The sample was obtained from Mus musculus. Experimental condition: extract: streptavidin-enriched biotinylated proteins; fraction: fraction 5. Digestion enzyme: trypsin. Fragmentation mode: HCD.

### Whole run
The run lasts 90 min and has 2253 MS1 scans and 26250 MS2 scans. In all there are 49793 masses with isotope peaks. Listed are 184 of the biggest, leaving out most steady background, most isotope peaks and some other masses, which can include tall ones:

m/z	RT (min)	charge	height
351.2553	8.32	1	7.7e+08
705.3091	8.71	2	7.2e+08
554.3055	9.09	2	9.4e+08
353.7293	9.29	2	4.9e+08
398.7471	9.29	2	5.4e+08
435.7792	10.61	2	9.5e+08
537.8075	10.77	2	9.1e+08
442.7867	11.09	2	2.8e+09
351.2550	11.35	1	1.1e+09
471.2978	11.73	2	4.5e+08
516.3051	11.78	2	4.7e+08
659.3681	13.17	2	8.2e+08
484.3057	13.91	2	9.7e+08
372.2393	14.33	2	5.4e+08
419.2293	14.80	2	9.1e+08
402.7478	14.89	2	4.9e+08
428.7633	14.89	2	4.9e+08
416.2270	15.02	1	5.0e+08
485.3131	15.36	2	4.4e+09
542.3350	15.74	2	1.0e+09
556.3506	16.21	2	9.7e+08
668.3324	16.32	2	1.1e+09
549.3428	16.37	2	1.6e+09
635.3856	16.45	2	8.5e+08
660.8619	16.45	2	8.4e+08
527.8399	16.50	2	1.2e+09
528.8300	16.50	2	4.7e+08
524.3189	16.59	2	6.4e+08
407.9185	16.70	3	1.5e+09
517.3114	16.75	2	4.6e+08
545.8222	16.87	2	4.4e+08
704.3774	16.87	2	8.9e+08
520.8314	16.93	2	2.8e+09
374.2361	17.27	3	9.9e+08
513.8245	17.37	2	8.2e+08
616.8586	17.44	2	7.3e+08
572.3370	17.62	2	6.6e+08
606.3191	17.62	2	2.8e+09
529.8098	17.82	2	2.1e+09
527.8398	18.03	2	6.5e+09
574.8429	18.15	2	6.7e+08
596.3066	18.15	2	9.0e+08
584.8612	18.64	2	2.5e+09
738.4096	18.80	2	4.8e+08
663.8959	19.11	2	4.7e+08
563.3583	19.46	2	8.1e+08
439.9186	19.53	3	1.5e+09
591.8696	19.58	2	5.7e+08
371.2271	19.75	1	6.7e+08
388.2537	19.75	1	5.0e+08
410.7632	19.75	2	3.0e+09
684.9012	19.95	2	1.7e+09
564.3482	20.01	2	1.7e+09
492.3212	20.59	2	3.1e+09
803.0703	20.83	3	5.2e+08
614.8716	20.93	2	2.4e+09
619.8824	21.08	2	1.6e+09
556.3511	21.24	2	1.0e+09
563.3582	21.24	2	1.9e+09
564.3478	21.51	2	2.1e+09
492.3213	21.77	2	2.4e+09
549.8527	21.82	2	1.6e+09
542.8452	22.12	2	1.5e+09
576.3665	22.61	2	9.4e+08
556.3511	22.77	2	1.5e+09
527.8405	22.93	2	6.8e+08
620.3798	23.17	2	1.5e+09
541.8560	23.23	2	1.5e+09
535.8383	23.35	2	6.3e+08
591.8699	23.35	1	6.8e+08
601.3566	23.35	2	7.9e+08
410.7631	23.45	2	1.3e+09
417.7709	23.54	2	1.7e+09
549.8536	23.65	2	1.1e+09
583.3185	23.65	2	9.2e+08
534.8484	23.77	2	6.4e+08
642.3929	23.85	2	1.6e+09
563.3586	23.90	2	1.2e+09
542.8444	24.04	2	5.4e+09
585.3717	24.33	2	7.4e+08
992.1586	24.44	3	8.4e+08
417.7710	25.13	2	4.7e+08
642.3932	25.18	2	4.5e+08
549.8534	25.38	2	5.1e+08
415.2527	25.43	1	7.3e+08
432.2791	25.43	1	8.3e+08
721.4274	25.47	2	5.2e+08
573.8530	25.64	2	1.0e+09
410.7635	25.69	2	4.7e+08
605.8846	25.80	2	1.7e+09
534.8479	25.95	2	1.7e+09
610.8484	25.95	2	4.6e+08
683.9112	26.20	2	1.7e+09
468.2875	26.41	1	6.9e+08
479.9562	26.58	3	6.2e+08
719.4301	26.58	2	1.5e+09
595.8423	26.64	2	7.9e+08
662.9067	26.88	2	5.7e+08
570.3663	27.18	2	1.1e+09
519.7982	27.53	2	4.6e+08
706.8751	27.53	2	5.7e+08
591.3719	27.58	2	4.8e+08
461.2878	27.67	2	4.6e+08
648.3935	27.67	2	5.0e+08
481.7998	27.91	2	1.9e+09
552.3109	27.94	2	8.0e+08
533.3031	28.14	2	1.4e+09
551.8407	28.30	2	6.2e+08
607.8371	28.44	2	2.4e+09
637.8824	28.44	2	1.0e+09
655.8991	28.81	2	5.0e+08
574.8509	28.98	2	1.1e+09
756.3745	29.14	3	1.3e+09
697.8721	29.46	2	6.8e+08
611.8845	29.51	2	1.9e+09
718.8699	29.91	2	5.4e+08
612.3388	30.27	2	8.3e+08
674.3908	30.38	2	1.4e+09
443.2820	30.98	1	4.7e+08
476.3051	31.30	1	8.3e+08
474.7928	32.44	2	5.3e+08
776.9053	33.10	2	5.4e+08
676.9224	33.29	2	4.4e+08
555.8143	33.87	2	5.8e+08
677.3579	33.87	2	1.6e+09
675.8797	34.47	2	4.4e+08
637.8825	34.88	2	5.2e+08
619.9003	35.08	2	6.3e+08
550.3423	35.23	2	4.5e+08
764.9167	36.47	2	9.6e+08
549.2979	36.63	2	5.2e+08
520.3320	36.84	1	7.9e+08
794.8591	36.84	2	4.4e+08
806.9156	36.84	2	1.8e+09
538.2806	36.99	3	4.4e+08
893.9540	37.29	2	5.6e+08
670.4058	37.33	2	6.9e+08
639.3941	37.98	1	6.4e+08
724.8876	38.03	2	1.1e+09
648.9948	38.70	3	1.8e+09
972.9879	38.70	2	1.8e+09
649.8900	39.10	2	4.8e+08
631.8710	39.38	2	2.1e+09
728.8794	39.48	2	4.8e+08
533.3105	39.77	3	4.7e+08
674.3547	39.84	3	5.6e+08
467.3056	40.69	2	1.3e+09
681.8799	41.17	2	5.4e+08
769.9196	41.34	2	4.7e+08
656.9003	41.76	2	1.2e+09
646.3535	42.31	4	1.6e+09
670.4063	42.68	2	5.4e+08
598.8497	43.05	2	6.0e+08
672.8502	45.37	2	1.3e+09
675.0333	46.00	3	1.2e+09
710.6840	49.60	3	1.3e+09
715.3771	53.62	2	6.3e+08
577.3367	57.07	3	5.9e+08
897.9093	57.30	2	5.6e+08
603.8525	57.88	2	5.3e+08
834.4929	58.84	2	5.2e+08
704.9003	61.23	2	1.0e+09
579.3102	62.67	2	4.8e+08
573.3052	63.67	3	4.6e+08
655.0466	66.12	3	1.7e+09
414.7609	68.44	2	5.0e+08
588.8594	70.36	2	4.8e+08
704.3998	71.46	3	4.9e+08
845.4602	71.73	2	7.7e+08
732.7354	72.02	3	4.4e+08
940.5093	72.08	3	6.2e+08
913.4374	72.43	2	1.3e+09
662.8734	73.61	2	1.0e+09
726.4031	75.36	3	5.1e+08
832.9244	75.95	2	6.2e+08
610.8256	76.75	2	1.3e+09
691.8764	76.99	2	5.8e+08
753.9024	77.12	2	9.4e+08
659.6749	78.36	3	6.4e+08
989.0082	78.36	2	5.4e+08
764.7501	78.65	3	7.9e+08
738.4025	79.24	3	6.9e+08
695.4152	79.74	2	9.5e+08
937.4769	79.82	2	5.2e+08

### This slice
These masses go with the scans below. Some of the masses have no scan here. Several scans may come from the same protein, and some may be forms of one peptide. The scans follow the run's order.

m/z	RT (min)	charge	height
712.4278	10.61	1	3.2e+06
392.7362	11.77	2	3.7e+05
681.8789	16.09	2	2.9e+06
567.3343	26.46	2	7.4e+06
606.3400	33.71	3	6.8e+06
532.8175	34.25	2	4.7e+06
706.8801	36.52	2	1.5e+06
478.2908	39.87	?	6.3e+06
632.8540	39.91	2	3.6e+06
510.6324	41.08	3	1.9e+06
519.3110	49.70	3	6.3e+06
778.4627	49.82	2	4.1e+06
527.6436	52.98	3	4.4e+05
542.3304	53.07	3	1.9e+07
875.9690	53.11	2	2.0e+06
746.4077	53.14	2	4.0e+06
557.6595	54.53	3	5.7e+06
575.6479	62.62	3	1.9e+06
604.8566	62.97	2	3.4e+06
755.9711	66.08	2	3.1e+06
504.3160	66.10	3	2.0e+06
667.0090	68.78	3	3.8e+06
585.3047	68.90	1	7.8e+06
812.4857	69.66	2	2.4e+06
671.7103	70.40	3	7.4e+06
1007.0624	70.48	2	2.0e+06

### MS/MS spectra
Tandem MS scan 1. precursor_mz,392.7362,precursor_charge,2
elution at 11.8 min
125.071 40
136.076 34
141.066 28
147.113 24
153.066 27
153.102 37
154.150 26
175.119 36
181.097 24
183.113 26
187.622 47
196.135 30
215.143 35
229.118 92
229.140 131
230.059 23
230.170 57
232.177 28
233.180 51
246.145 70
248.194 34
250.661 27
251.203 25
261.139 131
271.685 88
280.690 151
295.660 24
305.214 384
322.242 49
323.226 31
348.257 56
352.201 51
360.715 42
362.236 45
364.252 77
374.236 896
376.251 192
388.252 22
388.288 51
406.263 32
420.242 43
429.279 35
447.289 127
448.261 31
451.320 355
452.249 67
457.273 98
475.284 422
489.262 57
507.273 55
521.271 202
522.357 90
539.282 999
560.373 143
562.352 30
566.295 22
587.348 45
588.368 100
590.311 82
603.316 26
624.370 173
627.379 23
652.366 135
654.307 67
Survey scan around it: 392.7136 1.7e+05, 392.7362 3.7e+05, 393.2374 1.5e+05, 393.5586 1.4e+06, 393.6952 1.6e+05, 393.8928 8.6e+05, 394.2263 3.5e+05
Fragment annotation: no ion series assigned
Peptide: not identified

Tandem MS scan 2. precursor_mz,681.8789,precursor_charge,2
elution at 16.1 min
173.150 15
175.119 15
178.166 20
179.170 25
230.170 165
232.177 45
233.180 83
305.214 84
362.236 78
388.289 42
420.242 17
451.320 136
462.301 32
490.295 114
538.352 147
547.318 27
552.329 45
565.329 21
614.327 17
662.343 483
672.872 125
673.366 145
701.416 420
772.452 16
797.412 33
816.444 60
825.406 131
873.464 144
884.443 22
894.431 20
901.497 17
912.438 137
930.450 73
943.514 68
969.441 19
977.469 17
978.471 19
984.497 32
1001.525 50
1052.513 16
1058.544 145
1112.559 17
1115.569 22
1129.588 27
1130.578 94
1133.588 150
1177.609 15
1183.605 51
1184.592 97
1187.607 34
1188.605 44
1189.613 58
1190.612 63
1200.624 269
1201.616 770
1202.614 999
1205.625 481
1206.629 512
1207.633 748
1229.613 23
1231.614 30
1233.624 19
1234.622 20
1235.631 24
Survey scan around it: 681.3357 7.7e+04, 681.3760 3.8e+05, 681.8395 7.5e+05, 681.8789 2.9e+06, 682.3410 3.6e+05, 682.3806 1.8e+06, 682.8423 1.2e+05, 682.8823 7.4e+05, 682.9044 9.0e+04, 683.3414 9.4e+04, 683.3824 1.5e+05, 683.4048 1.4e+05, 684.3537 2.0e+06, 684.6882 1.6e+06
Fragment annotation: 305.214 -> whole tag, 362.236 -> b1, 451.320 -> y1, 462.301 -> a2, 490.295 -> b2, 538.352 -> y2, 547.318 -> b3, 662.343 -> b4, 672.872 -> p-H2O(2+), 673.366 -> p-NH3(2+), 701.416 -> y3, 797.412 -> a5, 816.444 -> y4, 825.406 -> b5, 873.464 -> y5, 884.443 -> a6, 894.431 -> b6-H2O, 912.438 -> b6, 984.497 -> y6-NH3, 1001.525 -> y6
Peptide: (+304.21)-GQGDYSK(+304.21)
Match confidence: 99%

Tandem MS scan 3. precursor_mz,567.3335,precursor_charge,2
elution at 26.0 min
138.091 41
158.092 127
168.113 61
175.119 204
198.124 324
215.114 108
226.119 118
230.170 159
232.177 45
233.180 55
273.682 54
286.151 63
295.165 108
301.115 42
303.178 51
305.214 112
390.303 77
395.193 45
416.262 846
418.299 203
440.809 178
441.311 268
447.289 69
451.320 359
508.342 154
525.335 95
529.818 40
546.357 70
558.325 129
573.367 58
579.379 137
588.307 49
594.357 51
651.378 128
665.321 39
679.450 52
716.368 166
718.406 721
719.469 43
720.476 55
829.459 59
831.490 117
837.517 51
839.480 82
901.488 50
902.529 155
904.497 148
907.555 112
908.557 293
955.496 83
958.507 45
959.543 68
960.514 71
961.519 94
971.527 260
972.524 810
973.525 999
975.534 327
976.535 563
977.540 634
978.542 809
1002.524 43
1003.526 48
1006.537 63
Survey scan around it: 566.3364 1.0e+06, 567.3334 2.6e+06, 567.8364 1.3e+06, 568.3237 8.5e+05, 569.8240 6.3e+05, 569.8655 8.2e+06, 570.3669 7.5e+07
Fragment annotation: 158.092 -> y1-NH3, 175.119 -> y1, 215.114 -> y2-NH3, 286.151 -> y3-NH3, 301.115 -> int(QGD), 303.178 -> y3, 305.214 -> whole tag, 390.303 -> a1, 416.262 -> y4, 418.299 -> b1, 546.357 -> b2, 558.325 -> p-H2O(2+), 588.307 -> y6, 716.368 -> y7, 718.406 -> b4, 831.490 -> b5, 902.529 -> b6, 959.543 -> b7
Peptide: (+304.21)-IQGDLAGR
Match confidence: 98%

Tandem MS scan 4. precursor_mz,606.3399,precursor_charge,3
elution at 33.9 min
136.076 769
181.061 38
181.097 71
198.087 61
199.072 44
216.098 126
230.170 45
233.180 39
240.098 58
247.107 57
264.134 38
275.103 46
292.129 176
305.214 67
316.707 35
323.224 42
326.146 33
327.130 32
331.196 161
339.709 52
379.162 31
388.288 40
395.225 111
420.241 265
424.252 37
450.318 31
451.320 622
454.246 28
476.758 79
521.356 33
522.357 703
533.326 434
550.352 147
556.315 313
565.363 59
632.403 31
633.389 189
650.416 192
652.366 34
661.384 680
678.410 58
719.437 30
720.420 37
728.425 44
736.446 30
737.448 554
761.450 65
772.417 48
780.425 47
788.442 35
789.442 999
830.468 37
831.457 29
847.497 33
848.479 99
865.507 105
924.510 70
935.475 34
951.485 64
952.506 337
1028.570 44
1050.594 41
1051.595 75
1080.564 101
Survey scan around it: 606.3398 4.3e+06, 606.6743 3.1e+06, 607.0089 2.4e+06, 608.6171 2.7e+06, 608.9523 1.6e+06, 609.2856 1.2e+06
Fragment annotation: 136.076 -> Y immonium, 198.087 -> int(QS-H2O), 216.098 -> int(QS), 264.134 -> int(QY-CO), 292.129 -> int(QY), 305.214 -> whole tag, 379.162 -> int(YQS), 420.241 -> b1, 424.252 -> y5-H2O(2+), 451.320 -> y1, 522.357 -> y2, 533.326 -> b2, 632.403 -> y3-H2O, 633.389 -> a3, 650.416 -> y3, 661.384 -> b3, 719.437 -> y4-H2O, 720.420 -> y4-NH3, 737.448 -> y4, 761.450 -> a4, 772.417 -> b4-NH3, 789.442 -> b4, 847.497 -> y5-H2O, 848.479 -> y5-NH3, 865.507 -> y5, 924.510 -> a5, 935.475 -> b5-NH3, 952.506 -> b5, 1028.570 -> y6, 1080.564 -> b6
Peptide: (+304.21)-DLQQYQSQAK(+304.21)
Match confidence: 99%

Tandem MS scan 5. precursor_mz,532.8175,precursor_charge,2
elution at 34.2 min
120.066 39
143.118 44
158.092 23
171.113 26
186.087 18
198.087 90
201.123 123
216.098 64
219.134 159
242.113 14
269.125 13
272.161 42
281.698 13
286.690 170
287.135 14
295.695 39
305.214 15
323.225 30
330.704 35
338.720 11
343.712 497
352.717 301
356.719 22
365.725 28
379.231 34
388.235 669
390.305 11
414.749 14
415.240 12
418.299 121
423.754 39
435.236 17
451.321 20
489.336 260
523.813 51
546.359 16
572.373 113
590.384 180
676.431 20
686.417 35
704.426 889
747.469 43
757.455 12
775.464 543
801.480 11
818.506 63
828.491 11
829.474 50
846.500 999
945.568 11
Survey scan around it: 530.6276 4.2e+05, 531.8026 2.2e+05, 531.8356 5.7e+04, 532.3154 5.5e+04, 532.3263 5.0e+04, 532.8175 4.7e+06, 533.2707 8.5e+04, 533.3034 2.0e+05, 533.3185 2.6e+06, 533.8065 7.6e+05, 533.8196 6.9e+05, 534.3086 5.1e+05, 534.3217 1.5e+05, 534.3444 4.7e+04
Fragment annotation: 120.066 -> y1, 143.118 -> int(AV-CO), 158.092 -> int(NA-CO), 171.113 -> int(AV), 186.087 -> int(NA), 198.087 -> int(TN-H2O), 201.123 -> y2-H2O, 216.098 -> int(TN), 219.134 -> y2, 269.125 -> int(ATN-H2O), 272.161 -> y3-H2O, 287.135 -> int(ATN), 305.214 -> whole tag, 390.305 -> a1, 418.299 -> b1, 489.336 -> b2, 523.813 -> p-H2O(2+), 572.373 -> b3-H2O, 590.384 -> b3, 676.431 -> a4, 686.417 -> b4-H2O, 704.426 -> b4, 747.469 -> a5, 757.455 -> b5-H2O, 775.464 -> b5, 818.506 -> a6, 828.491 -> b6-H2O, 829.474 -> b6-NH3, 846.500 -> b6, 945.568 -> b7
Peptide: (+304.21)-LATNAAVT
Match confidence: 99%

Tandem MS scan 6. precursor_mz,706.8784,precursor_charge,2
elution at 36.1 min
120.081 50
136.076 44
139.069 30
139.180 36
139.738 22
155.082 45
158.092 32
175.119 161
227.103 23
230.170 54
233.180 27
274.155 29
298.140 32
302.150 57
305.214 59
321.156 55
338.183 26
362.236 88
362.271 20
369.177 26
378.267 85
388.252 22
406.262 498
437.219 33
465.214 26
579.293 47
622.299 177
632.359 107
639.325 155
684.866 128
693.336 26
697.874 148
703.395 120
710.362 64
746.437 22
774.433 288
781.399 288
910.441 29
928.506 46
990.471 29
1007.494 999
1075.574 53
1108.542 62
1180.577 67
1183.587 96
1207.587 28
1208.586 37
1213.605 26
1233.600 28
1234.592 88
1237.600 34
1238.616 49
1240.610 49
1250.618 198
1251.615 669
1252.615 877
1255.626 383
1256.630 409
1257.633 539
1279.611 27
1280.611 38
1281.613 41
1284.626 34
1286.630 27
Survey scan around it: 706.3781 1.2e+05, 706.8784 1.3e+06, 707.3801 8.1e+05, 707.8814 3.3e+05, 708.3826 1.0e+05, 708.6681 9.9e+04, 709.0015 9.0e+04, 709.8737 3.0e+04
Fragment annotation: 120.081 -> F immonium, 136.076 -> Y immonium, 155.082 -> int(PG), 158.092 -> y1-NH3, 175.119 -> y1, 227.103 -> int(PE), 298.140 -> int(PEA), 302.150 -> int(PGF), 305.214 -> whole tag, 321.156 -> y2-NH3, 338.183 -> y2, 369.177 -> int(PEAA), 378.267 -> a1, 406.262 -> b1, 465.214 -> int(PGFY), 622.299 -> y5-NH3, 632.359 -> b3, 639.325 -> y5, 693.336 -> y6-NH3, 697.874 -> p-H2O(2+), 703.395 -> b4, 710.362 -> y6, 746.437 -> a5, 774.433 -> b5, 781.399 -> y7, 910.441 -> y8, 928.506 -> b7, 990.471 -> y9-NH3, 1007.494 -> y9, 1075.574 -> b8
Peptide: (+304.21)-TPEAAPGFYR
Match confidence: 99%

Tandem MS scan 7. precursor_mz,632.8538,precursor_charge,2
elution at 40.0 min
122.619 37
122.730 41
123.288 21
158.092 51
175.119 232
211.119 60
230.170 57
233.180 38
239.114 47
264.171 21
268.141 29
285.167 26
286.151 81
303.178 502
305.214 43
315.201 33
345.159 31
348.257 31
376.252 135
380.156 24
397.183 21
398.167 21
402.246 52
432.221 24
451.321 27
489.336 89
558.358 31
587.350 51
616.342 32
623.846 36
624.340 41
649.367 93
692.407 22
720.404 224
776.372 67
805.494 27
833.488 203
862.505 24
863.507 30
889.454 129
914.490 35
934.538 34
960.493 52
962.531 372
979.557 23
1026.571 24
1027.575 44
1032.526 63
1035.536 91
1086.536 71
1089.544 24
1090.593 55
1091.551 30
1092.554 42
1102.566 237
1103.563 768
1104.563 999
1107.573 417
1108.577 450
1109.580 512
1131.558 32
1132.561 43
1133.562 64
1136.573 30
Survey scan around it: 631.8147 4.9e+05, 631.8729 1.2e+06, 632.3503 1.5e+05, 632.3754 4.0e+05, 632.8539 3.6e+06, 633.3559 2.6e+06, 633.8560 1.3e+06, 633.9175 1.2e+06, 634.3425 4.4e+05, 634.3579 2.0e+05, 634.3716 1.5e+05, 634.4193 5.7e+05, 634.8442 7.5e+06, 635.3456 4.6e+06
Fragment annotation: 158.092 -> y1-NH3, 175.119 -> y1, 285.167 -> y2-H2O, 286.151 -> y2-NH3, 303.178 -> y2, 305.214 -> whole tag, 345.159 -> int(LC(+57.02)A), 348.257 -> a1, 376.252 -> b1, 432.221 -> y3, 489.336 -> b2, 616.342 -> y5, 623.846 -> p-H2O(2+), 624.340 -> p-NH3(2+), 649.367 -> b3, 692.407 -> a4, 720.404 -> b4, 776.372 -> y6, 805.494 -> a5, 833.488 -> b5, 889.454 -> y7, 934.538 -> a6, 962.531 -> b6, 1090.593 -> b7
Peptide: (+304.21)-ALC(+57.02)ALEQR
Match confidence: 99%

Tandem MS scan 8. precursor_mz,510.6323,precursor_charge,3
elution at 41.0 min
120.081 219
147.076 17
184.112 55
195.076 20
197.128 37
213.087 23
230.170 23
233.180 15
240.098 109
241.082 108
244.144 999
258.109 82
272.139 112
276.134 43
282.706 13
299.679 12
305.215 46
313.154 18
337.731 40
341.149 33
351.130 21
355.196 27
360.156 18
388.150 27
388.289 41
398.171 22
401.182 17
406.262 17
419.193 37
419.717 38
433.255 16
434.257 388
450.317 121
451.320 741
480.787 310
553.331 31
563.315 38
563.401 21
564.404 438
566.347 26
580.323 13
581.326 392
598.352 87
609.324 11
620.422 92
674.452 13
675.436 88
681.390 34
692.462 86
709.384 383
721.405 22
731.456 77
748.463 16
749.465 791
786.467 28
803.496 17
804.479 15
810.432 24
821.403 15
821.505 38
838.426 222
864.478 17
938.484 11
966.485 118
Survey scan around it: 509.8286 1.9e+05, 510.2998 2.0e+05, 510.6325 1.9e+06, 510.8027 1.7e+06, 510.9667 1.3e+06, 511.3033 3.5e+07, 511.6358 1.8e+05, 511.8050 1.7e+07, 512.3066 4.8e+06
Fragment annotation: 120.081 -> F immonium, 240.098 -> int(QE-H2O), 258.109 -> int(QE), 276.134 -> int(FQ), 282.706 -> y2(2+), 305.215 -> whole tag, 406.262 -> a1, 434.257 -> b1, 451.320 -> y1, 553.331 -> a2, 563.315 -> b2-H2O, 564.404 -> y2, 581.326 -> b2, 674.452 -> y3-H2O, 675.436 -> y3-NH3, 681.390 -> a3, 692.462 -> y3, 709.384 -> b3, 803.496 -> y4-H2O, 804.479 -> y4-NH3, 810.432 -> a4, 821.403 -> b4-NH3, 821.505 -> y4, 838.426 -> b4, 938.484 -> a5, 966.485 -> b5
Peptide: (+304.21)-EFQEQLK(+304.21)
Match confidence: 99%

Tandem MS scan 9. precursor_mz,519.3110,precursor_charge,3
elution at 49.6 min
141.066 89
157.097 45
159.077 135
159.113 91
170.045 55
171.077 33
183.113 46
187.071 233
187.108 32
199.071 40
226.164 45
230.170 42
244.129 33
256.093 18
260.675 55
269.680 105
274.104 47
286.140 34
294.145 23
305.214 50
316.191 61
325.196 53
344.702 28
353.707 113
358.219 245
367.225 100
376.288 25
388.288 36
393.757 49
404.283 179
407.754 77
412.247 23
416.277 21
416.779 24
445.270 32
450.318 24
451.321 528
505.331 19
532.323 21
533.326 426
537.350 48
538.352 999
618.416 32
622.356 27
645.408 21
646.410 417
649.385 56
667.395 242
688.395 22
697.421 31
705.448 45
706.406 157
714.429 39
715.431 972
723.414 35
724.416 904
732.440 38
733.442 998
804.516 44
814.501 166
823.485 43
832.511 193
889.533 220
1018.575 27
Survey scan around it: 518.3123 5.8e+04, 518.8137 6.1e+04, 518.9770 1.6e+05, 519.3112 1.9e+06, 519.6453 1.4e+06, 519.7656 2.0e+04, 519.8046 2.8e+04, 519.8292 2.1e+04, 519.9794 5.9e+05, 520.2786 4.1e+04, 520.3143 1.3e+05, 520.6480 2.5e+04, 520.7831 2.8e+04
Fragment annotation: 157.097 -> int(VG), 159.077 -> int(GE-CO), 159.113 -> int(SV-CO), 187.071 -> int(GE), 187.108 -> int(SV), 226.164 -> y1(2+), 244.129 -> int(SVG), 256.093 -> int(GES-H2O), 260.675 -> y2-H2O(2+), 269.680 -> y2(2+), 274.104 -> int(GES), 286.140 -> int(VGE), 305.214 -> whole tag, 325.196 -> y3-H2O(2+), 353.707 -> y4-H2O(2+), 376.288 -> a1, 404.283 -> b1, 412.247 -> y5(2+), 451.321 -> y1, 505.331 -> a2, 533.326 -> b2, 538.352 -> y2, 618.416 -> a3, 646.410 -> b3, 649.385 -> y3-H2O, 667.395 -> y3, 705.448 -> a4, 706.406 -> y4-H2O, 715.431 -> b4-H2O, 724.416 -> y4, 733.442 -> b4, 804.516 -> a5, 814.501 -> b5-H2O, 823.485 -> y5, 832.511 -> b5, 889.533 -> b6, 1018.575 -> b7
Peptide: (+304.21)-VELSVGESK(+304.21)
Match confidence: 99%

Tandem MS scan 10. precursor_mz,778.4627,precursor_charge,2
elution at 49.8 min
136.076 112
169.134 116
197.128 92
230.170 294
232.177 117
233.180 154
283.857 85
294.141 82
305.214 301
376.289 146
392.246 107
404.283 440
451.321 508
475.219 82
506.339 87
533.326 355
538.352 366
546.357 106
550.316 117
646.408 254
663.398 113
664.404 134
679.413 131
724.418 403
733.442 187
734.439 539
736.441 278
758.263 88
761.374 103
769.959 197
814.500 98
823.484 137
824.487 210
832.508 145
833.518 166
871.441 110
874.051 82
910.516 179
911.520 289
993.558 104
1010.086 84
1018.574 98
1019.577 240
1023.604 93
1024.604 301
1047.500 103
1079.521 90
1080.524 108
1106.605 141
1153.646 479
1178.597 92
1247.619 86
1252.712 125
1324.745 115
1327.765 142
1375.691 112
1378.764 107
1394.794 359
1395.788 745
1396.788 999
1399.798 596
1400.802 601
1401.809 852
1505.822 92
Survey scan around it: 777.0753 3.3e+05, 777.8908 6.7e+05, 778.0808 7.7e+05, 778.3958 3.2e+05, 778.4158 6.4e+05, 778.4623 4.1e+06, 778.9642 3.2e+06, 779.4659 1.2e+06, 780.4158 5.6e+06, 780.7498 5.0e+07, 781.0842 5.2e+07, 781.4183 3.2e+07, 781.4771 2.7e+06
Same neutral mass as scan 9, in a different charge state and at about the same time. Recurring here: that scan's b3, b4, b5, b7, y1, y2, y4 and y5.
Fragment annotation: 305.214 -> whole tag, 376.289 -> a1, 404.283 -> b1, 451.321 -> y1, 533.326 -> b2, 538.352 -> y2, 646.408 -> b3, 724.418 -> y4, 733.442 -> b4, 814.500 -> b5-H2O, 823.484 -> y5, 832.508 -> b5, 910.516 -> y6, 1018.574 -> b7, 1023.604 -> y7
Peptide: (+304.21)-VELSVGESK(+304.21)
Match confidence: 99%

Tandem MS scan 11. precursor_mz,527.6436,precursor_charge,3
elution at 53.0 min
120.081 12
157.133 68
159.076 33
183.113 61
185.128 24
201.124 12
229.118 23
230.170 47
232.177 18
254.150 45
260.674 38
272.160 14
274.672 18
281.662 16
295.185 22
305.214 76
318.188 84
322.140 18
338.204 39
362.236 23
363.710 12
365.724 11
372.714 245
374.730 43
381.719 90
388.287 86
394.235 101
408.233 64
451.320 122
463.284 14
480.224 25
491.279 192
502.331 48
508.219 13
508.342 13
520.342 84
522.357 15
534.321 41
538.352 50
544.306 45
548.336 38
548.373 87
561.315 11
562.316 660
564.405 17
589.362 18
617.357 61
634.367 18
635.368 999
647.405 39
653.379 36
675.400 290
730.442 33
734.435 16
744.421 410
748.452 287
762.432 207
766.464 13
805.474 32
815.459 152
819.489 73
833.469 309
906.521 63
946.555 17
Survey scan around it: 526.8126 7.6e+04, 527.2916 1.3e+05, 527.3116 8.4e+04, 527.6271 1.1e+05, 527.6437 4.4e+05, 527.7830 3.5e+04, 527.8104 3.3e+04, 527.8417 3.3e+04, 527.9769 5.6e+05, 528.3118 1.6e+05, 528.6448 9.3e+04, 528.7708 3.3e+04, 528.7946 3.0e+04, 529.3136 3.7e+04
Fragment annotation: 157.133 -> int(AL-CO), 159.076 -> int(SA), 183.113 -> int(LS-H2O), 185.128 -> int(AL), 201.124 -> int(LS), 229.118 -> int(LD), 254.150 -> int(ALS-H2O), 260.674 -> y2(2+), 272.160 -> int(ALS), 305.214 -> whole tag, 318.188 -> y3(2+), 362.236 -> b1, 365.724 -> y4-H2O(2+), 374.730 -> y4(2+), 451.320 -> y1, 463.284 -> a2, 491.279 -> b2, 502.331 -> y2-H2O, 520.342 -> y2, 534.321 -> a3, 544.306 -> b3-H2O, 562.316 -> b3, 617.357 -> y3-H2O, 635.368 -> y3, 647.405 -> a4, 675.400 -> b4, 730.442 -> y4-H2O, 734.435 -> a5, 744.421 -> b5-H2O, 748.452 -> y4, 762.432 -> b5, 805.474 -> a6, 815.459 -> b6-H2O, 819.489 -> y5, 833.469 -> b6, 906.521 -> y6, 946.555 -> b7
Peptide: (+304.21)-GEALSALDS(-18.01)K(+304.21)
Match confidence: 70%
Other contenders: (+304.21)-GEALSALD(-18.01)SK(+304.21) (prob. 15%)

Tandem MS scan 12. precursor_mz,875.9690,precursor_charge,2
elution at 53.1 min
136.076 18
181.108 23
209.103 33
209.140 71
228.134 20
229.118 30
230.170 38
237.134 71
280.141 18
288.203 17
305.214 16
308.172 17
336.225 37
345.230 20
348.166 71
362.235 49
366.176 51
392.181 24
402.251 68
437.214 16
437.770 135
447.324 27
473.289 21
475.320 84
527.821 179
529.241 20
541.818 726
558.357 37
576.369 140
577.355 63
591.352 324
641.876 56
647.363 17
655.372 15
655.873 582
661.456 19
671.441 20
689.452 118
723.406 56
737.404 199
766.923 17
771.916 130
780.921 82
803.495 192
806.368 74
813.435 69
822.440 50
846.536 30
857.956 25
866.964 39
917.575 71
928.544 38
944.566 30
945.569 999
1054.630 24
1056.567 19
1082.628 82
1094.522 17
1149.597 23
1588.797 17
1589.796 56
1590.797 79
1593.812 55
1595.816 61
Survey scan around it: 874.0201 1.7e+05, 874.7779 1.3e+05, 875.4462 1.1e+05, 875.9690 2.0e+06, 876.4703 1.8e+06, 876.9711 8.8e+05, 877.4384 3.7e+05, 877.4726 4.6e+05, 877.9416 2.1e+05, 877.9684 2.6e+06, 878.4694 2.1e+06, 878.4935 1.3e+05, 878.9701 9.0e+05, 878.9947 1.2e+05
Fragment annotation: 136.076 -> Y immonium, 181.108 -> int(AH-CO), 209.103 -> int(AH), 209.140 -> int(HV-CO), 228.134 -> int(IN), 229.118 -> int(VE), 237.134 -> int(HV), 280.141 -> int(AAH), 305.214 -> whole tag, 308.172 -> int(AHV), 348.166 -> int(HVE-H2O), 362.235 -> b1, 366.176 -> int(HVE), 392.181 -> int(VEY), 437.214 -> int(AHVE), 447.324 -> a2, 475.320 -> b2, 529.241 -> int(HVEY), 541.818 -> b8(2+), 558.357 -> b3-H2O, 576.369 -> b3, 591.352 -> b9(2+), 647.363 -> b10-NH3(2+), 655.873 -> b10(2+), 661.456 -> a4, 671.441 -> b4-H2O, 689.452 -> b4, 737.404 -> b11(2+), 771.916 -> b12-H2O(2+), 780.921 -> b12(2+), 803.495 -> b5, 806.368 -> y7, 822.440 -> b13-H2O(2+), 866.964 -> p-H2O(2+), 917.575 -> a7, 928.544 -> b7-NH3, 945.569 -> b7, 1054.630 -> a8, 1082.628 -> b8
Peptide: (+304.21)-GITINAAHVEYSTA
Match confidence: 99%

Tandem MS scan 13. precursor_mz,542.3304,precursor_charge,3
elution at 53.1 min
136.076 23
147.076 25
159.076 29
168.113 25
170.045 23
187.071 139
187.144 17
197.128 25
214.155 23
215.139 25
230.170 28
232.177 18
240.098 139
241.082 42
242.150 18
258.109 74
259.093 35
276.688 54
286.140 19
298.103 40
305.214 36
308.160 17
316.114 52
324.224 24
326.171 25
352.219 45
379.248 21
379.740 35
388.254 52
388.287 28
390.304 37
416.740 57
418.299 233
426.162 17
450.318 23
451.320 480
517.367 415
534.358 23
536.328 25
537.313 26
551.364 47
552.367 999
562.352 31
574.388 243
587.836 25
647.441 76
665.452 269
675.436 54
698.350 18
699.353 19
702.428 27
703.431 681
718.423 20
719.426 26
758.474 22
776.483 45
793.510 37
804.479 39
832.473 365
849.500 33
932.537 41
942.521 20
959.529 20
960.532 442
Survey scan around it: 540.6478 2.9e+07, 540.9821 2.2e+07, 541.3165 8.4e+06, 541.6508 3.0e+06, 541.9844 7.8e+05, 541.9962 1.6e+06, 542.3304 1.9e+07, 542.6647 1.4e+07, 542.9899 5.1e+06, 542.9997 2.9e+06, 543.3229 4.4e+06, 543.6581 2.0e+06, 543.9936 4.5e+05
Fragment annotation: 159.076 -> int(GE-CO), 187.071 -> int(GE), 187.144 -> int(LT-CO), 197.128 -> int(LT-H2O), 214.155 -> int(QL-CO), 215.139 -> int(LT), 240.098 -> int(EQ-H2O), 241.082 -> int(EE-H2O), 242.150 -> int(QL), 258.109 -> int(EQ), 259.093 -> int(EE), 276.688 -> y2(2+), 286.140 -> int(VGE), 298.103 -> int(GEE-H2O), 305.214 -> whole tag, 316.114 -> int(GEE), 324.224 -> y3-H2O(2+), 388.254 -> y4-H2O(2+), 390.304 -> a1, 418.299 -> b1, 451.320 -> y1, 517.367 -> b2, 534.358 -> y2-H2O, 536.328 -> p-H2O(3+), 552.367 -> y2, 574.388 -> b3, 647.441 -> y3-H2O, 665.452 -> y3, 675.436 -> a4, 703.431 -> b4, 776.483 -> y4-NH3, 793.510 -> y4, 804.479 -> a5, 832.473 -> b5, 932.537 -> a6, 942.521 -> b6-H2O, 960.532 -> b6
Peptide: (+304.21)-LVGEEQLTK(+304.21)
Match confidence: 99%

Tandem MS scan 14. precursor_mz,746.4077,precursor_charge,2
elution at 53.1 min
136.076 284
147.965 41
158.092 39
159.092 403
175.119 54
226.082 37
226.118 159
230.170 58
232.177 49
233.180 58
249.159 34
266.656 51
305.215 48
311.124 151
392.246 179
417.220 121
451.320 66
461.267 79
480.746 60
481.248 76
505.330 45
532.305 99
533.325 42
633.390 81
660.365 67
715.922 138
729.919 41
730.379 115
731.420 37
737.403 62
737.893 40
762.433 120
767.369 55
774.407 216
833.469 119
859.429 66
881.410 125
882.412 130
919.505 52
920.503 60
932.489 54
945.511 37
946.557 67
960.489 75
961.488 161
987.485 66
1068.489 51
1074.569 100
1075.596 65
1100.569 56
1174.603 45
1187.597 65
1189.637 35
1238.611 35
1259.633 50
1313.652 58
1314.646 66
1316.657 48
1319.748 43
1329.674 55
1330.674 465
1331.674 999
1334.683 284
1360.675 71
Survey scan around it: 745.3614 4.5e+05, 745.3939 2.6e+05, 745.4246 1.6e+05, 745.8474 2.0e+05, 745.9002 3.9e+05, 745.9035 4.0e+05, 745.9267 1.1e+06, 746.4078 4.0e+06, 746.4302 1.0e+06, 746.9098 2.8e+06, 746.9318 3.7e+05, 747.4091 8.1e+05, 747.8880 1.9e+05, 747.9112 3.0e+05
Fragment annotation: 158.092 -> y1-NH3, 175.119 -> y1, 305.215 -> whole tag, 392.246 -> b1, 417.220 -> y4, 505.330 -> b2, 633.390 -> b3, 730.379 -> y7, 737.403 -> p-H2O(2+), 737.893 -> p-NH3(2+), 762.433 -> b4, 833.469 -> b5, 859.429 -> y8, 946.557 -> b6, 987.485 -> y9, 1075.596 -> b7, 1100.569 -> y10, 1189.637 -> b8
Peptide: (+304.21)-SLQEALENAGR
Match confidence: 99%

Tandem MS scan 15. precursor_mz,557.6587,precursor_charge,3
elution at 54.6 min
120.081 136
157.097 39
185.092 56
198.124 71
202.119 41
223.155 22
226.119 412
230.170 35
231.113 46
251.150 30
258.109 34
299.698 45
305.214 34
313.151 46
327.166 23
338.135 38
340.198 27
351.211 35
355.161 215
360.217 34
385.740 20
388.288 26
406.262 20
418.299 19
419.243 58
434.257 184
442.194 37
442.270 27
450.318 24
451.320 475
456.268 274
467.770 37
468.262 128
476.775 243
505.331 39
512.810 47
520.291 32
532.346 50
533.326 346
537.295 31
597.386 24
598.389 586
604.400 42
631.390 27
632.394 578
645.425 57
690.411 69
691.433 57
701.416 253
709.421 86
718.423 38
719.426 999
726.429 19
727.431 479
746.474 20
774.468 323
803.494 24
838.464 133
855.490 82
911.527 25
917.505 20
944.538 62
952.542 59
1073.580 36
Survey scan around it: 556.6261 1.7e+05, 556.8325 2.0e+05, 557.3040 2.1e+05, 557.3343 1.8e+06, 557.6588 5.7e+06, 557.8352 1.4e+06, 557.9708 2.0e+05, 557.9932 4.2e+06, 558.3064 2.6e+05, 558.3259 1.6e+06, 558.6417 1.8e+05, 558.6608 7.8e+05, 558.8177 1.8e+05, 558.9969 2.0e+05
Fragment annotation: 120.081 -> F immonium, 157.097 -> int(SP-CO), 185.092 -> int(SP), 198.124 -> int(PQ-CO), 226.119 -> int(PQ), 258.109 -> int(QE), 299.698 -> y2(2+), 305.214 -> whole tag, 313.151 -> int(SPQ), 355.161 -> int(PQE), 406.262 -> a1, 419.243 -> y4-H2O(2+), 434.257 -> b1, 442.194 -> int(SPQE), 451.320 -> y1, 467.770 -> y5-H2O(2+), 468.262 -> y5-NH3(2+), 476.775 -> y5(2+), 505.331 -> a2, 520.291 -> y6(2+), 533.326 -> b2, 598.389 -> y2, 604.400 -> a3, 632.394 -> b3, 691.433 -> a4, 701.416 -> b4-H2O, 709.421 -> y3-H2O, 719.426 -> b4, 727.431 -> y3, 838.464 -> y4-NH3, 855.490 -> y4, 944.538 -> b6, 952.542 -> y5, 1073.580 -> b7
Peptide: (+304.21)-EVVSPQEFK(+304.21)
Match confidence: 99%

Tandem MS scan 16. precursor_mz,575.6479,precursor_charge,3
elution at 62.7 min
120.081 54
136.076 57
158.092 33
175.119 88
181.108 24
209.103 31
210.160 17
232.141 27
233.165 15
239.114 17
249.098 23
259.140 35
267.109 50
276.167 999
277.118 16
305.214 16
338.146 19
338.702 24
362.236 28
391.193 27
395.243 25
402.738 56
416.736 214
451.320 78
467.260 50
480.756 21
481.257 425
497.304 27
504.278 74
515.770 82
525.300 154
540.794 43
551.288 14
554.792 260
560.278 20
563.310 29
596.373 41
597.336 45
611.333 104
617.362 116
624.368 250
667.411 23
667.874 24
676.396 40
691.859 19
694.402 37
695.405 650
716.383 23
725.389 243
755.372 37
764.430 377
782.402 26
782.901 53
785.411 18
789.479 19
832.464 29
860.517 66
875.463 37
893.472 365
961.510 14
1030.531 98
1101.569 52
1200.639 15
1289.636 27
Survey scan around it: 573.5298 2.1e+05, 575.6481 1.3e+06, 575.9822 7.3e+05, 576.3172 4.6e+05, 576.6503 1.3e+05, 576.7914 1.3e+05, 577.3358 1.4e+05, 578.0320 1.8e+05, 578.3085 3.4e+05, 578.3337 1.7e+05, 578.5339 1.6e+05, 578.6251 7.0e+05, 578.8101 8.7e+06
Fragment annotation: 120.081 -> F immonium, 136.076 -> Y immonium, 158.092 -> y1-NH3, 175.119 -> y1, 181.108 -> int(AH-CO), 209.103 -> int(AH), 239.114 -> int(HE-CO), 249.098 -> int(HE-H2O), 259.140 -> y2-NH3, 267.109 -> int(HE), 276.167 -> y2, 277.118 -> int(EF), 305.214 -> whole tag, 338.146 -> int(AHE), 362.236 -> b1, 391.193 -> y3, 416.736 -> b5(2+), 481.257 -> b6(2+), 497.304 -> a2, 504.278 -> y4, 515.770 -> y8(2+), 525.300 -> b2, 551.288 -> y9(2+), 554.792 -> b7(2+), 596.373 -> a3, 611.333 -> b8(2+), 617.362 -> y5, 624.368 -> b3, 667.411 -> a4, 667.874 -> b9(2+), 695.405 -> b4, 716.383 -> b10-H2O(2+), 725.389 -> b10(2+), 764.430 -> y6, 832.464 -> b5, 875.463 -> y7-H2O, 893.472 -> y7, 961.510 -> b6, 1030.531 -> y8, 1101.569 -> y9, 1200.639 -> y10
Peptide: (+304.21)-GYVAHEFILDTR
Match confidence: 99%

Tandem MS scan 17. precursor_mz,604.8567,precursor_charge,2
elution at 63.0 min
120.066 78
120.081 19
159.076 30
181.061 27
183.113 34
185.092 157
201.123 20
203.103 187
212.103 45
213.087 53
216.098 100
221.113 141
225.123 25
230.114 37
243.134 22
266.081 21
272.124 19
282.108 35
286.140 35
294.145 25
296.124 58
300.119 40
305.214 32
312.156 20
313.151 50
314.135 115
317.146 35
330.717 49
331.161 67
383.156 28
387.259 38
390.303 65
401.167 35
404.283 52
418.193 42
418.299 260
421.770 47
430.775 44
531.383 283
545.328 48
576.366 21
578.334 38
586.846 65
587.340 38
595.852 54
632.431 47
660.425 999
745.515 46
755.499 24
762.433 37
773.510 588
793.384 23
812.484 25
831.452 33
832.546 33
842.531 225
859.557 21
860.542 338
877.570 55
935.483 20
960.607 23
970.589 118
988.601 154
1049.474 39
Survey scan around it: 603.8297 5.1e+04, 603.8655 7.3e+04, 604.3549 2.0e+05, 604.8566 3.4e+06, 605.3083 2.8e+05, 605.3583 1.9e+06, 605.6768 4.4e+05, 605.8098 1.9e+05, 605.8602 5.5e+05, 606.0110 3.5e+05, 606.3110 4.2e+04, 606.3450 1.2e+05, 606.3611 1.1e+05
Fragment annotation: 120.066 -> y1, 183.113 -> int(LS-H2O), 201.123 -> int(LS), 203.103 -> y2-H2O, 212.103 -> int(QT-H2O), 216.098 -> int(SQ), 221.113 -> y2, 225.123 -> int(IE-H2O), 230.114 -> int(QT), 243.134 -> int(IE), 305.214 -> whole tag, 317.146 -> int(SQT), 331.161 -> y3-H2O, 390.303 -> a1, 418.193 -> y4-H2O, 418.299 -> b1, 531.383 -> b2, 595.852 -> p-H2O(2+), 632.431 -> a3, 660.425 -> b3, 745.515 -> a4, 755.499 -> b4-H2O, 773.510 -> b4, 832.546 -> a5, 842.531 -> b5-H2O, 860.542 -> b5, 960.607 -> a6, 970.589 -> b6-H2O, 988.601 -> b6
Peptide: (+304.21)-IIELSQTT
Match confidence: 99%

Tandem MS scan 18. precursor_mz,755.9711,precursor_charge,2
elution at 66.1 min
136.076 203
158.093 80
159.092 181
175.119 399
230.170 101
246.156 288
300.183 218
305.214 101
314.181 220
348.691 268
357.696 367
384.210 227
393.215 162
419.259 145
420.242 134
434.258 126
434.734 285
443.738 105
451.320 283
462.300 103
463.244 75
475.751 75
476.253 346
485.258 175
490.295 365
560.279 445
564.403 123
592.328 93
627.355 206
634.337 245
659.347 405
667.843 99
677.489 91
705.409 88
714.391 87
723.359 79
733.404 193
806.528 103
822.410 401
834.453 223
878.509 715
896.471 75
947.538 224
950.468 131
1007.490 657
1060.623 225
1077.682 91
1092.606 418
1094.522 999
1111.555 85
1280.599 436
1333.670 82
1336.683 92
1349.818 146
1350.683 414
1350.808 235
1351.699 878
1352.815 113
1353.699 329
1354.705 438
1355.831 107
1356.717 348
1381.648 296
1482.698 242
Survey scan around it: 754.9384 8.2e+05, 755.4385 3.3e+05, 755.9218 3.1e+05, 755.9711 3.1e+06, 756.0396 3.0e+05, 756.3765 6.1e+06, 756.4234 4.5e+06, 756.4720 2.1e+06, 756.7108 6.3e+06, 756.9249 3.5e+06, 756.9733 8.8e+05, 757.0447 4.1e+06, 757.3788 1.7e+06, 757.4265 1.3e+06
Fragment annotation: 305.214 -> whole tag, 434.258 -> b1, 451.320 -> y1, 564.403 -> y2, 592.328 -> b3, 677.489 -> y3, 705.409 -> b4, 806.528 -> y4, 834.453 -> b5, 947.538 -> b6, 1060.623 -> b7, 1077.682 -> y7
Peptide: (+304.21)-EASLELIK(+304.21)
Match confidence: 90%
Probably co-isolated: (+304.21)-NAHSATTWSGQYVGGAEAR (3+), giving 175.119 -> y1, 246.156 -> y2, 490.295 -> b2, 560.279 -> y6, 627.355 -> b3, 659.347 -> y7, 714.391 -> b4, 822.410 -> y8, 950.468 -> y9, 1007.490 -> y10, 1094.522 -> y11, 1280.599 -> y12, 1381.648 -> y13, 1482.698 -> y14

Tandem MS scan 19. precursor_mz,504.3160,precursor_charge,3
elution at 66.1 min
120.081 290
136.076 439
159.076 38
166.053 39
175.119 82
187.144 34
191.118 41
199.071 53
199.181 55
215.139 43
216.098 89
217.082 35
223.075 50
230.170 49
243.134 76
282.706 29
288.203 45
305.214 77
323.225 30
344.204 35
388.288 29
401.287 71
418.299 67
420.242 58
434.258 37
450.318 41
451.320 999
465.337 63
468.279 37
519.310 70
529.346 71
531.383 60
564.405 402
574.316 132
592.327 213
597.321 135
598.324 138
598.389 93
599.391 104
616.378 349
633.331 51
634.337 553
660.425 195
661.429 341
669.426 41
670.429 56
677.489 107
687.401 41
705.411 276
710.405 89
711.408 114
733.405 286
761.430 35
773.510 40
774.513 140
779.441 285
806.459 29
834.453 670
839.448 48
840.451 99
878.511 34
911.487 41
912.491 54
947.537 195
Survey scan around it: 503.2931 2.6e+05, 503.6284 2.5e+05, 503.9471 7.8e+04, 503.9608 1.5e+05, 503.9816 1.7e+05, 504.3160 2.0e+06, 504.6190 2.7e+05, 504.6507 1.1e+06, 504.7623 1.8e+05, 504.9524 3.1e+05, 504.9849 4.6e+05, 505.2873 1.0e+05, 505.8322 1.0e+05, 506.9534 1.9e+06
Same neutral mass as scan 18, at another charge and at about the same time. Recurring here: scan 18's b1, b3, b4, b5, b6, y1, y2 and y3.
Fragment annotation: 282.706 -> y2(2+), 305.214 -> whole tag, 434.258 -> b1, 451.320 -> y1, 564.405 -> y2, 574.316 -> b3-H2O, 592.327 -> b3, 677.489 -> y3, 687.401 -> b4-H2O, 705.411 -> b4, 806.459 -> a5, 834.453 -> b5, 947.537 -> b6
Peptide: (+304.21)-EASLELIK(+304.21)
Match confidence: 98%

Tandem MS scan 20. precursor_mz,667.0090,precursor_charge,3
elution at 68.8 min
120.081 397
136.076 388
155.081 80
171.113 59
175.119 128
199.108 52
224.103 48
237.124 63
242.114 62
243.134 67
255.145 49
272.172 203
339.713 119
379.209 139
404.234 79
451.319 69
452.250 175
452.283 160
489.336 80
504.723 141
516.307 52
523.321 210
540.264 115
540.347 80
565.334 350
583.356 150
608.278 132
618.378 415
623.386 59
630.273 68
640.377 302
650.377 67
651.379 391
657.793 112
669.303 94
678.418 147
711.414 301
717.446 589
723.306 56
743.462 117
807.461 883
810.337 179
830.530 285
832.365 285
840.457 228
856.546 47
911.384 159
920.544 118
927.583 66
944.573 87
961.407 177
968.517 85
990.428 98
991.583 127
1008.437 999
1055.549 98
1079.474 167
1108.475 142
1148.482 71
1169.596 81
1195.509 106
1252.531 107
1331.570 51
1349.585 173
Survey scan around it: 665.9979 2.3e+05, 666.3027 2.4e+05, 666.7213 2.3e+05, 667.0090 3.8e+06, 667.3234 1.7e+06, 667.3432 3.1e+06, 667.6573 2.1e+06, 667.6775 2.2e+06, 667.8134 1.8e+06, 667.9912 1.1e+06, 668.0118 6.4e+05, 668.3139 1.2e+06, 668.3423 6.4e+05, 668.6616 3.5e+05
Fragment annotation: 120.081 -> F immonium, 175.119 -> y1, 379.209 -> y3, 452.250 -> b1, 504.723 -> y9(2+), 565.334 -> b2, 608.278 -> y5, 678.418 -> b3, 723.306 -> y6, 743.462 -> b4-CH4SO, 807.461 -> b4, 810.337 -> y7, 856.546 -> b5-CH4SO, 911.384 -> y8, 920.544 -> b5, 927.583 -> b6-CH4SO, 990.428 -> y9-H2O, 991.583 -> b6, 1008.437 -> y9, 1079.474 -> y10
Peptide: (+304.21)-M(+15.99)ILEIAPTSDNDFGR
Match confidence: 99%

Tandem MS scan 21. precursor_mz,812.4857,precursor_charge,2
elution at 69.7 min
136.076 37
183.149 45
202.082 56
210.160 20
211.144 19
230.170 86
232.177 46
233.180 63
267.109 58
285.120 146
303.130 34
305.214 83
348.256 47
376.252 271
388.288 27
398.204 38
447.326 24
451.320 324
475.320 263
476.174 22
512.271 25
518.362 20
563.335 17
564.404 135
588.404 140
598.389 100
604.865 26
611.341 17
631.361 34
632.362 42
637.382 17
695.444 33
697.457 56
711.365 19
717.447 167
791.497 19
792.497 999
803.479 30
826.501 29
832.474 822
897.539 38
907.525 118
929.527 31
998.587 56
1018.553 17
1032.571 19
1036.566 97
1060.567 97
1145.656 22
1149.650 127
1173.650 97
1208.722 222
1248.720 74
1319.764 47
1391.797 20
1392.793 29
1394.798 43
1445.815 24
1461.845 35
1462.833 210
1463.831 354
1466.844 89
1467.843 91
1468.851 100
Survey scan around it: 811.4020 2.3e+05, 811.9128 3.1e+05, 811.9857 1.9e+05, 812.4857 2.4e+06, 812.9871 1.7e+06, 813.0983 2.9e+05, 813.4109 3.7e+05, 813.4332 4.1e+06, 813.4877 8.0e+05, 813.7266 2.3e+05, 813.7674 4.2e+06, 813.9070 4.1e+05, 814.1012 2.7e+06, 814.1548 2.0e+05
Fragment annotation: 305.214 -> whole tag, 348.256 -> a1, 376.252 -> b1, 447.326 -> a2, 451.320 -> y1, 475.320 -> b2, 564.404 -> y2, 588.404 -> b3, 695.444 -> y3, 717.447 -> b4, 792.497 -> y4, 803.479 -> p-H2O(2+), 832.474 -> b5, 907.525 -> y5, 929.527 -> b6, 1018.553 -> y6-H2O, 1032.571 -> a7, 1036.566 -> y6, 1060.567 -> b7, 1145.656 -> a8, 1149.650 -> y7, 1173.650 -> b8, 1248.720 -> y8
Peptide: (+304.21)-AVLEDPMLK(+304.21)
Match confidence: 99%

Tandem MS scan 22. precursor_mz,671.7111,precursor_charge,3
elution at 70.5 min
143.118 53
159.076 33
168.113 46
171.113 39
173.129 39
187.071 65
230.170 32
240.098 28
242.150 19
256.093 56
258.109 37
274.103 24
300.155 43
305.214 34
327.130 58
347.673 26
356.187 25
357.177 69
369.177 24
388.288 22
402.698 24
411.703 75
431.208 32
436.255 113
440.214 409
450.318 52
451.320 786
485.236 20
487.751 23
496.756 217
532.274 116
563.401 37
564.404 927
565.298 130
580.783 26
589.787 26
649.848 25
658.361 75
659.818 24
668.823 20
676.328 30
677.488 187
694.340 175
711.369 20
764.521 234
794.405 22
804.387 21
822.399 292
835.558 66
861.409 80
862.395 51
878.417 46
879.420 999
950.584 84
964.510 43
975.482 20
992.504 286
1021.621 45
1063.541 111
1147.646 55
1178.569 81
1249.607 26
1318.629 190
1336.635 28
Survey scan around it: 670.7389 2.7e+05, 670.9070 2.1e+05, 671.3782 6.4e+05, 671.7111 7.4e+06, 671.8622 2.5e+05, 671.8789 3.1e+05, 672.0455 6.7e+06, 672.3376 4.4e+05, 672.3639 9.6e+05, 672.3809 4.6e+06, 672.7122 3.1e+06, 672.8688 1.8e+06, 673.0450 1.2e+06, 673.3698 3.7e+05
Fragment annotation: 143.118 -> int(GL-CO), 159.076 -> int(AS), 171.113 -> int(GL), 187.071 -> int(AD), 240.098 -> int(EQ-H2O), 242.150 -> int(GLA), 256.093 -> int(DAS-H2O), 258.109 -> int(EQ), 274.103 -> int(DAS), 300.155 -> int(LAD), 305.214 -> whole tag, 357.177 -> int(GLAD), 436.255 -> b1, 451.320 -> y1, 564.404 -> y2, 565.298 -> b2, 676.328 -> b3-H2O, 677.488 -> y3, 694.340 -> b3, 764.521 -> y4, 794.405 -> a4, 804.387 -> b4-H2O, 822.399 -> b4, 835.558 -> y5, 861.409 -> b5-H2O, 862.395 -> b5-NH3, 879.420 -> b5, 950.584 -> y6, 964.510 -> a6, 975.482 -> b6-NH3, 992.504 -> b6, 1021.621 -> y7, 1063.541 -> b7, 1178.569 -> b8, 1249.607 -> b9, 1318.629 -> b10-H2O, 1336.635 -> b10
Peptide: (+304.21)-MEEQGLADASLLK(+304.21)
Match confidence: 99%

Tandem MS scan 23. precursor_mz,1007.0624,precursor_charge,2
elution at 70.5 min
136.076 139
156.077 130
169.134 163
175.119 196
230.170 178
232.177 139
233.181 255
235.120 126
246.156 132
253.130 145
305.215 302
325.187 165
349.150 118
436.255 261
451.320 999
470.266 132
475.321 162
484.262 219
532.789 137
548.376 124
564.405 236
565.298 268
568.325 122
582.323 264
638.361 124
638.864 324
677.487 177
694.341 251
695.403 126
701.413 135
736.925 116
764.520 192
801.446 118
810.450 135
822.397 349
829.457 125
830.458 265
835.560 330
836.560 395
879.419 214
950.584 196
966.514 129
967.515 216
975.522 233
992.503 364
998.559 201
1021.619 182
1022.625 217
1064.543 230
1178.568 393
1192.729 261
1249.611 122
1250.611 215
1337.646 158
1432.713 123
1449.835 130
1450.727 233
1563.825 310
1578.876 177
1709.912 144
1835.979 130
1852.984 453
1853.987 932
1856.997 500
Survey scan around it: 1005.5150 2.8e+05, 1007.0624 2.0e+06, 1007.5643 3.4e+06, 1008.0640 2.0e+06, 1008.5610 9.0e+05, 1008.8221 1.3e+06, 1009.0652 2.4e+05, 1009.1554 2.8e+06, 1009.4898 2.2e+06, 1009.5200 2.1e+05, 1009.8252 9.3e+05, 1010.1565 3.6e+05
Same neutral mass as scan 22, in a different charge state and at about the same time. The peaks in common include scan 22's b9, y1, y2, y3, y4, y5, y6 and y7.
Fragment annotation: 305.215 -> whole tag, 436.255 -> b1, 451.320 -> y1, 564.405 -> y2, 565.298 -> b2, 677.487 -> y3, 694.341 -> b3, 764.520 -> y4, 822.397 -> b4, 835.560 -> y5, 879.419 -> b5, 950.584 -> y6, 992.503 -> b6, 998.559 -> p-NH3(2+), 1021.619 -> y7, 1022.625 -> y7 M+1, 1178.568 -> b8, 1249.611 -> b9
Peptide: (+304.21)-MEEQGLADASLLK(+304.21)
Match confidence: 99%

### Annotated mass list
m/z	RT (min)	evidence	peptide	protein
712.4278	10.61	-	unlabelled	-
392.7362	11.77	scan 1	unlabelled	-
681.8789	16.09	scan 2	(+304.21)-GQGDYSK(+304.21)	Ncam2
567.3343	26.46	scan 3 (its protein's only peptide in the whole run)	(+304.21)-IQGDLAGR	Jam3 (rests on one peptide)
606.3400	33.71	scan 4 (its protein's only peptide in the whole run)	(+304.21)-DLQQYQSQAK(+304.21)	Sec22b (rests on one peptide)
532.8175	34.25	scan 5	(+304.21)-LATNAAVT	Cct8
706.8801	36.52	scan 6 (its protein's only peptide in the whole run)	(+304.21)-TPEAAPGFYR	Stxbp5l (rests on one peptide)
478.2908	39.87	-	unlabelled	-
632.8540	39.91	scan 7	(+304.21)-ALC(+57.02)ALEQR	Tufm
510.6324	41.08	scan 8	(+304.21)-EFQEQLK(+304.21)	Nup155
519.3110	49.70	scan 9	(+304.21)-VELSVGESK(+304.21)	Ncam2
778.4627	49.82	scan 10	(+304.21)-VELSVGESK(+304.21)	Ncam2
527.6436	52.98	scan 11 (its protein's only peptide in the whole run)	(+304.21)-GEALSALDS(-18.01)K(+304.21) (site uncertain)	Sec22b (rests on one peptide)
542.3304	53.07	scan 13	(+304.21)-LVGEEQLTK(+304.21)	Atxn10
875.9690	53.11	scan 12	(+304.21)-GITINAAHVEYSTA	Tufm
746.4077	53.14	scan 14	(+304.21)-SLQEALENAGR	Nup155
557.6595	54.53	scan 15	(+304.21)-EVVSPQEFK(+304.21)	Ncam2
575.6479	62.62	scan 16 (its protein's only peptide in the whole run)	(+304.21)-GYVAHEFILDTR	Gldc (rests on one peptide)
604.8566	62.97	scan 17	(+304.21)-IIELSQTT	Ncam2
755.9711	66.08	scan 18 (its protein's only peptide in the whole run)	(+304.21)-EASLELIK(+304.21)	Tbc1d12 (or a close relative) (rests on one peptide)
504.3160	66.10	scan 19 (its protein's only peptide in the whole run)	(+304.21)-EASLELIK(+304.21)	Tbc1d12 (or a close relative) (rests on one peptide)
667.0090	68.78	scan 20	(+304.21)-M(+15.99)ILEIAPTSDNDFGR	Ncam2
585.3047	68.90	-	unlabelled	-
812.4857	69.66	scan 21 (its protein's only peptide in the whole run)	(+304.21)-AVLEDPMLK(+304.21)	Pik3c3 (rests on one peptide)
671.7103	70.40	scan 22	(+304.21)-MEEQGLADASLLK(+304.21)	Atxn10
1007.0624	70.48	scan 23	(+304.21)-MEEQGLADASLLK(+304.21)	Atxn10

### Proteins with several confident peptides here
- Scans 2, 9, 10, 15, 17 and 20: 5 peptides of Neural cell adhesion molecule 2 (Ncam2, O35136). These scans cover residues 30-38, 119-127, 458-472, 504-511 and 576-582 of its 837 residues.
- Scans 4 and 11: 2 peptides of Vesicle-trafficking protein SEC22b (Sec22b, O08547). These scans cover residues 29-38 and 160-169 of its 215 residues.
- Scans 7 and 12: 2 peptides of Elongation factor Tu, mitochondrial (Tufm, Q8BFR5). These scans cover residues 105-118 and 220-227 of its 452 residues.
- Scans 8 and 14: 2 peptides of Nuclear pore complex protein Nup155 (Nup155, Q99P88). These scans cover residues 18-28 and 813-819 of its 1391 residues.
- Scans 13, 22 and 23: 2 peptides of Ataxin-10 (Atxn10, P28658). These scans cover residues 254-262 and 439-451 of its 475 residues.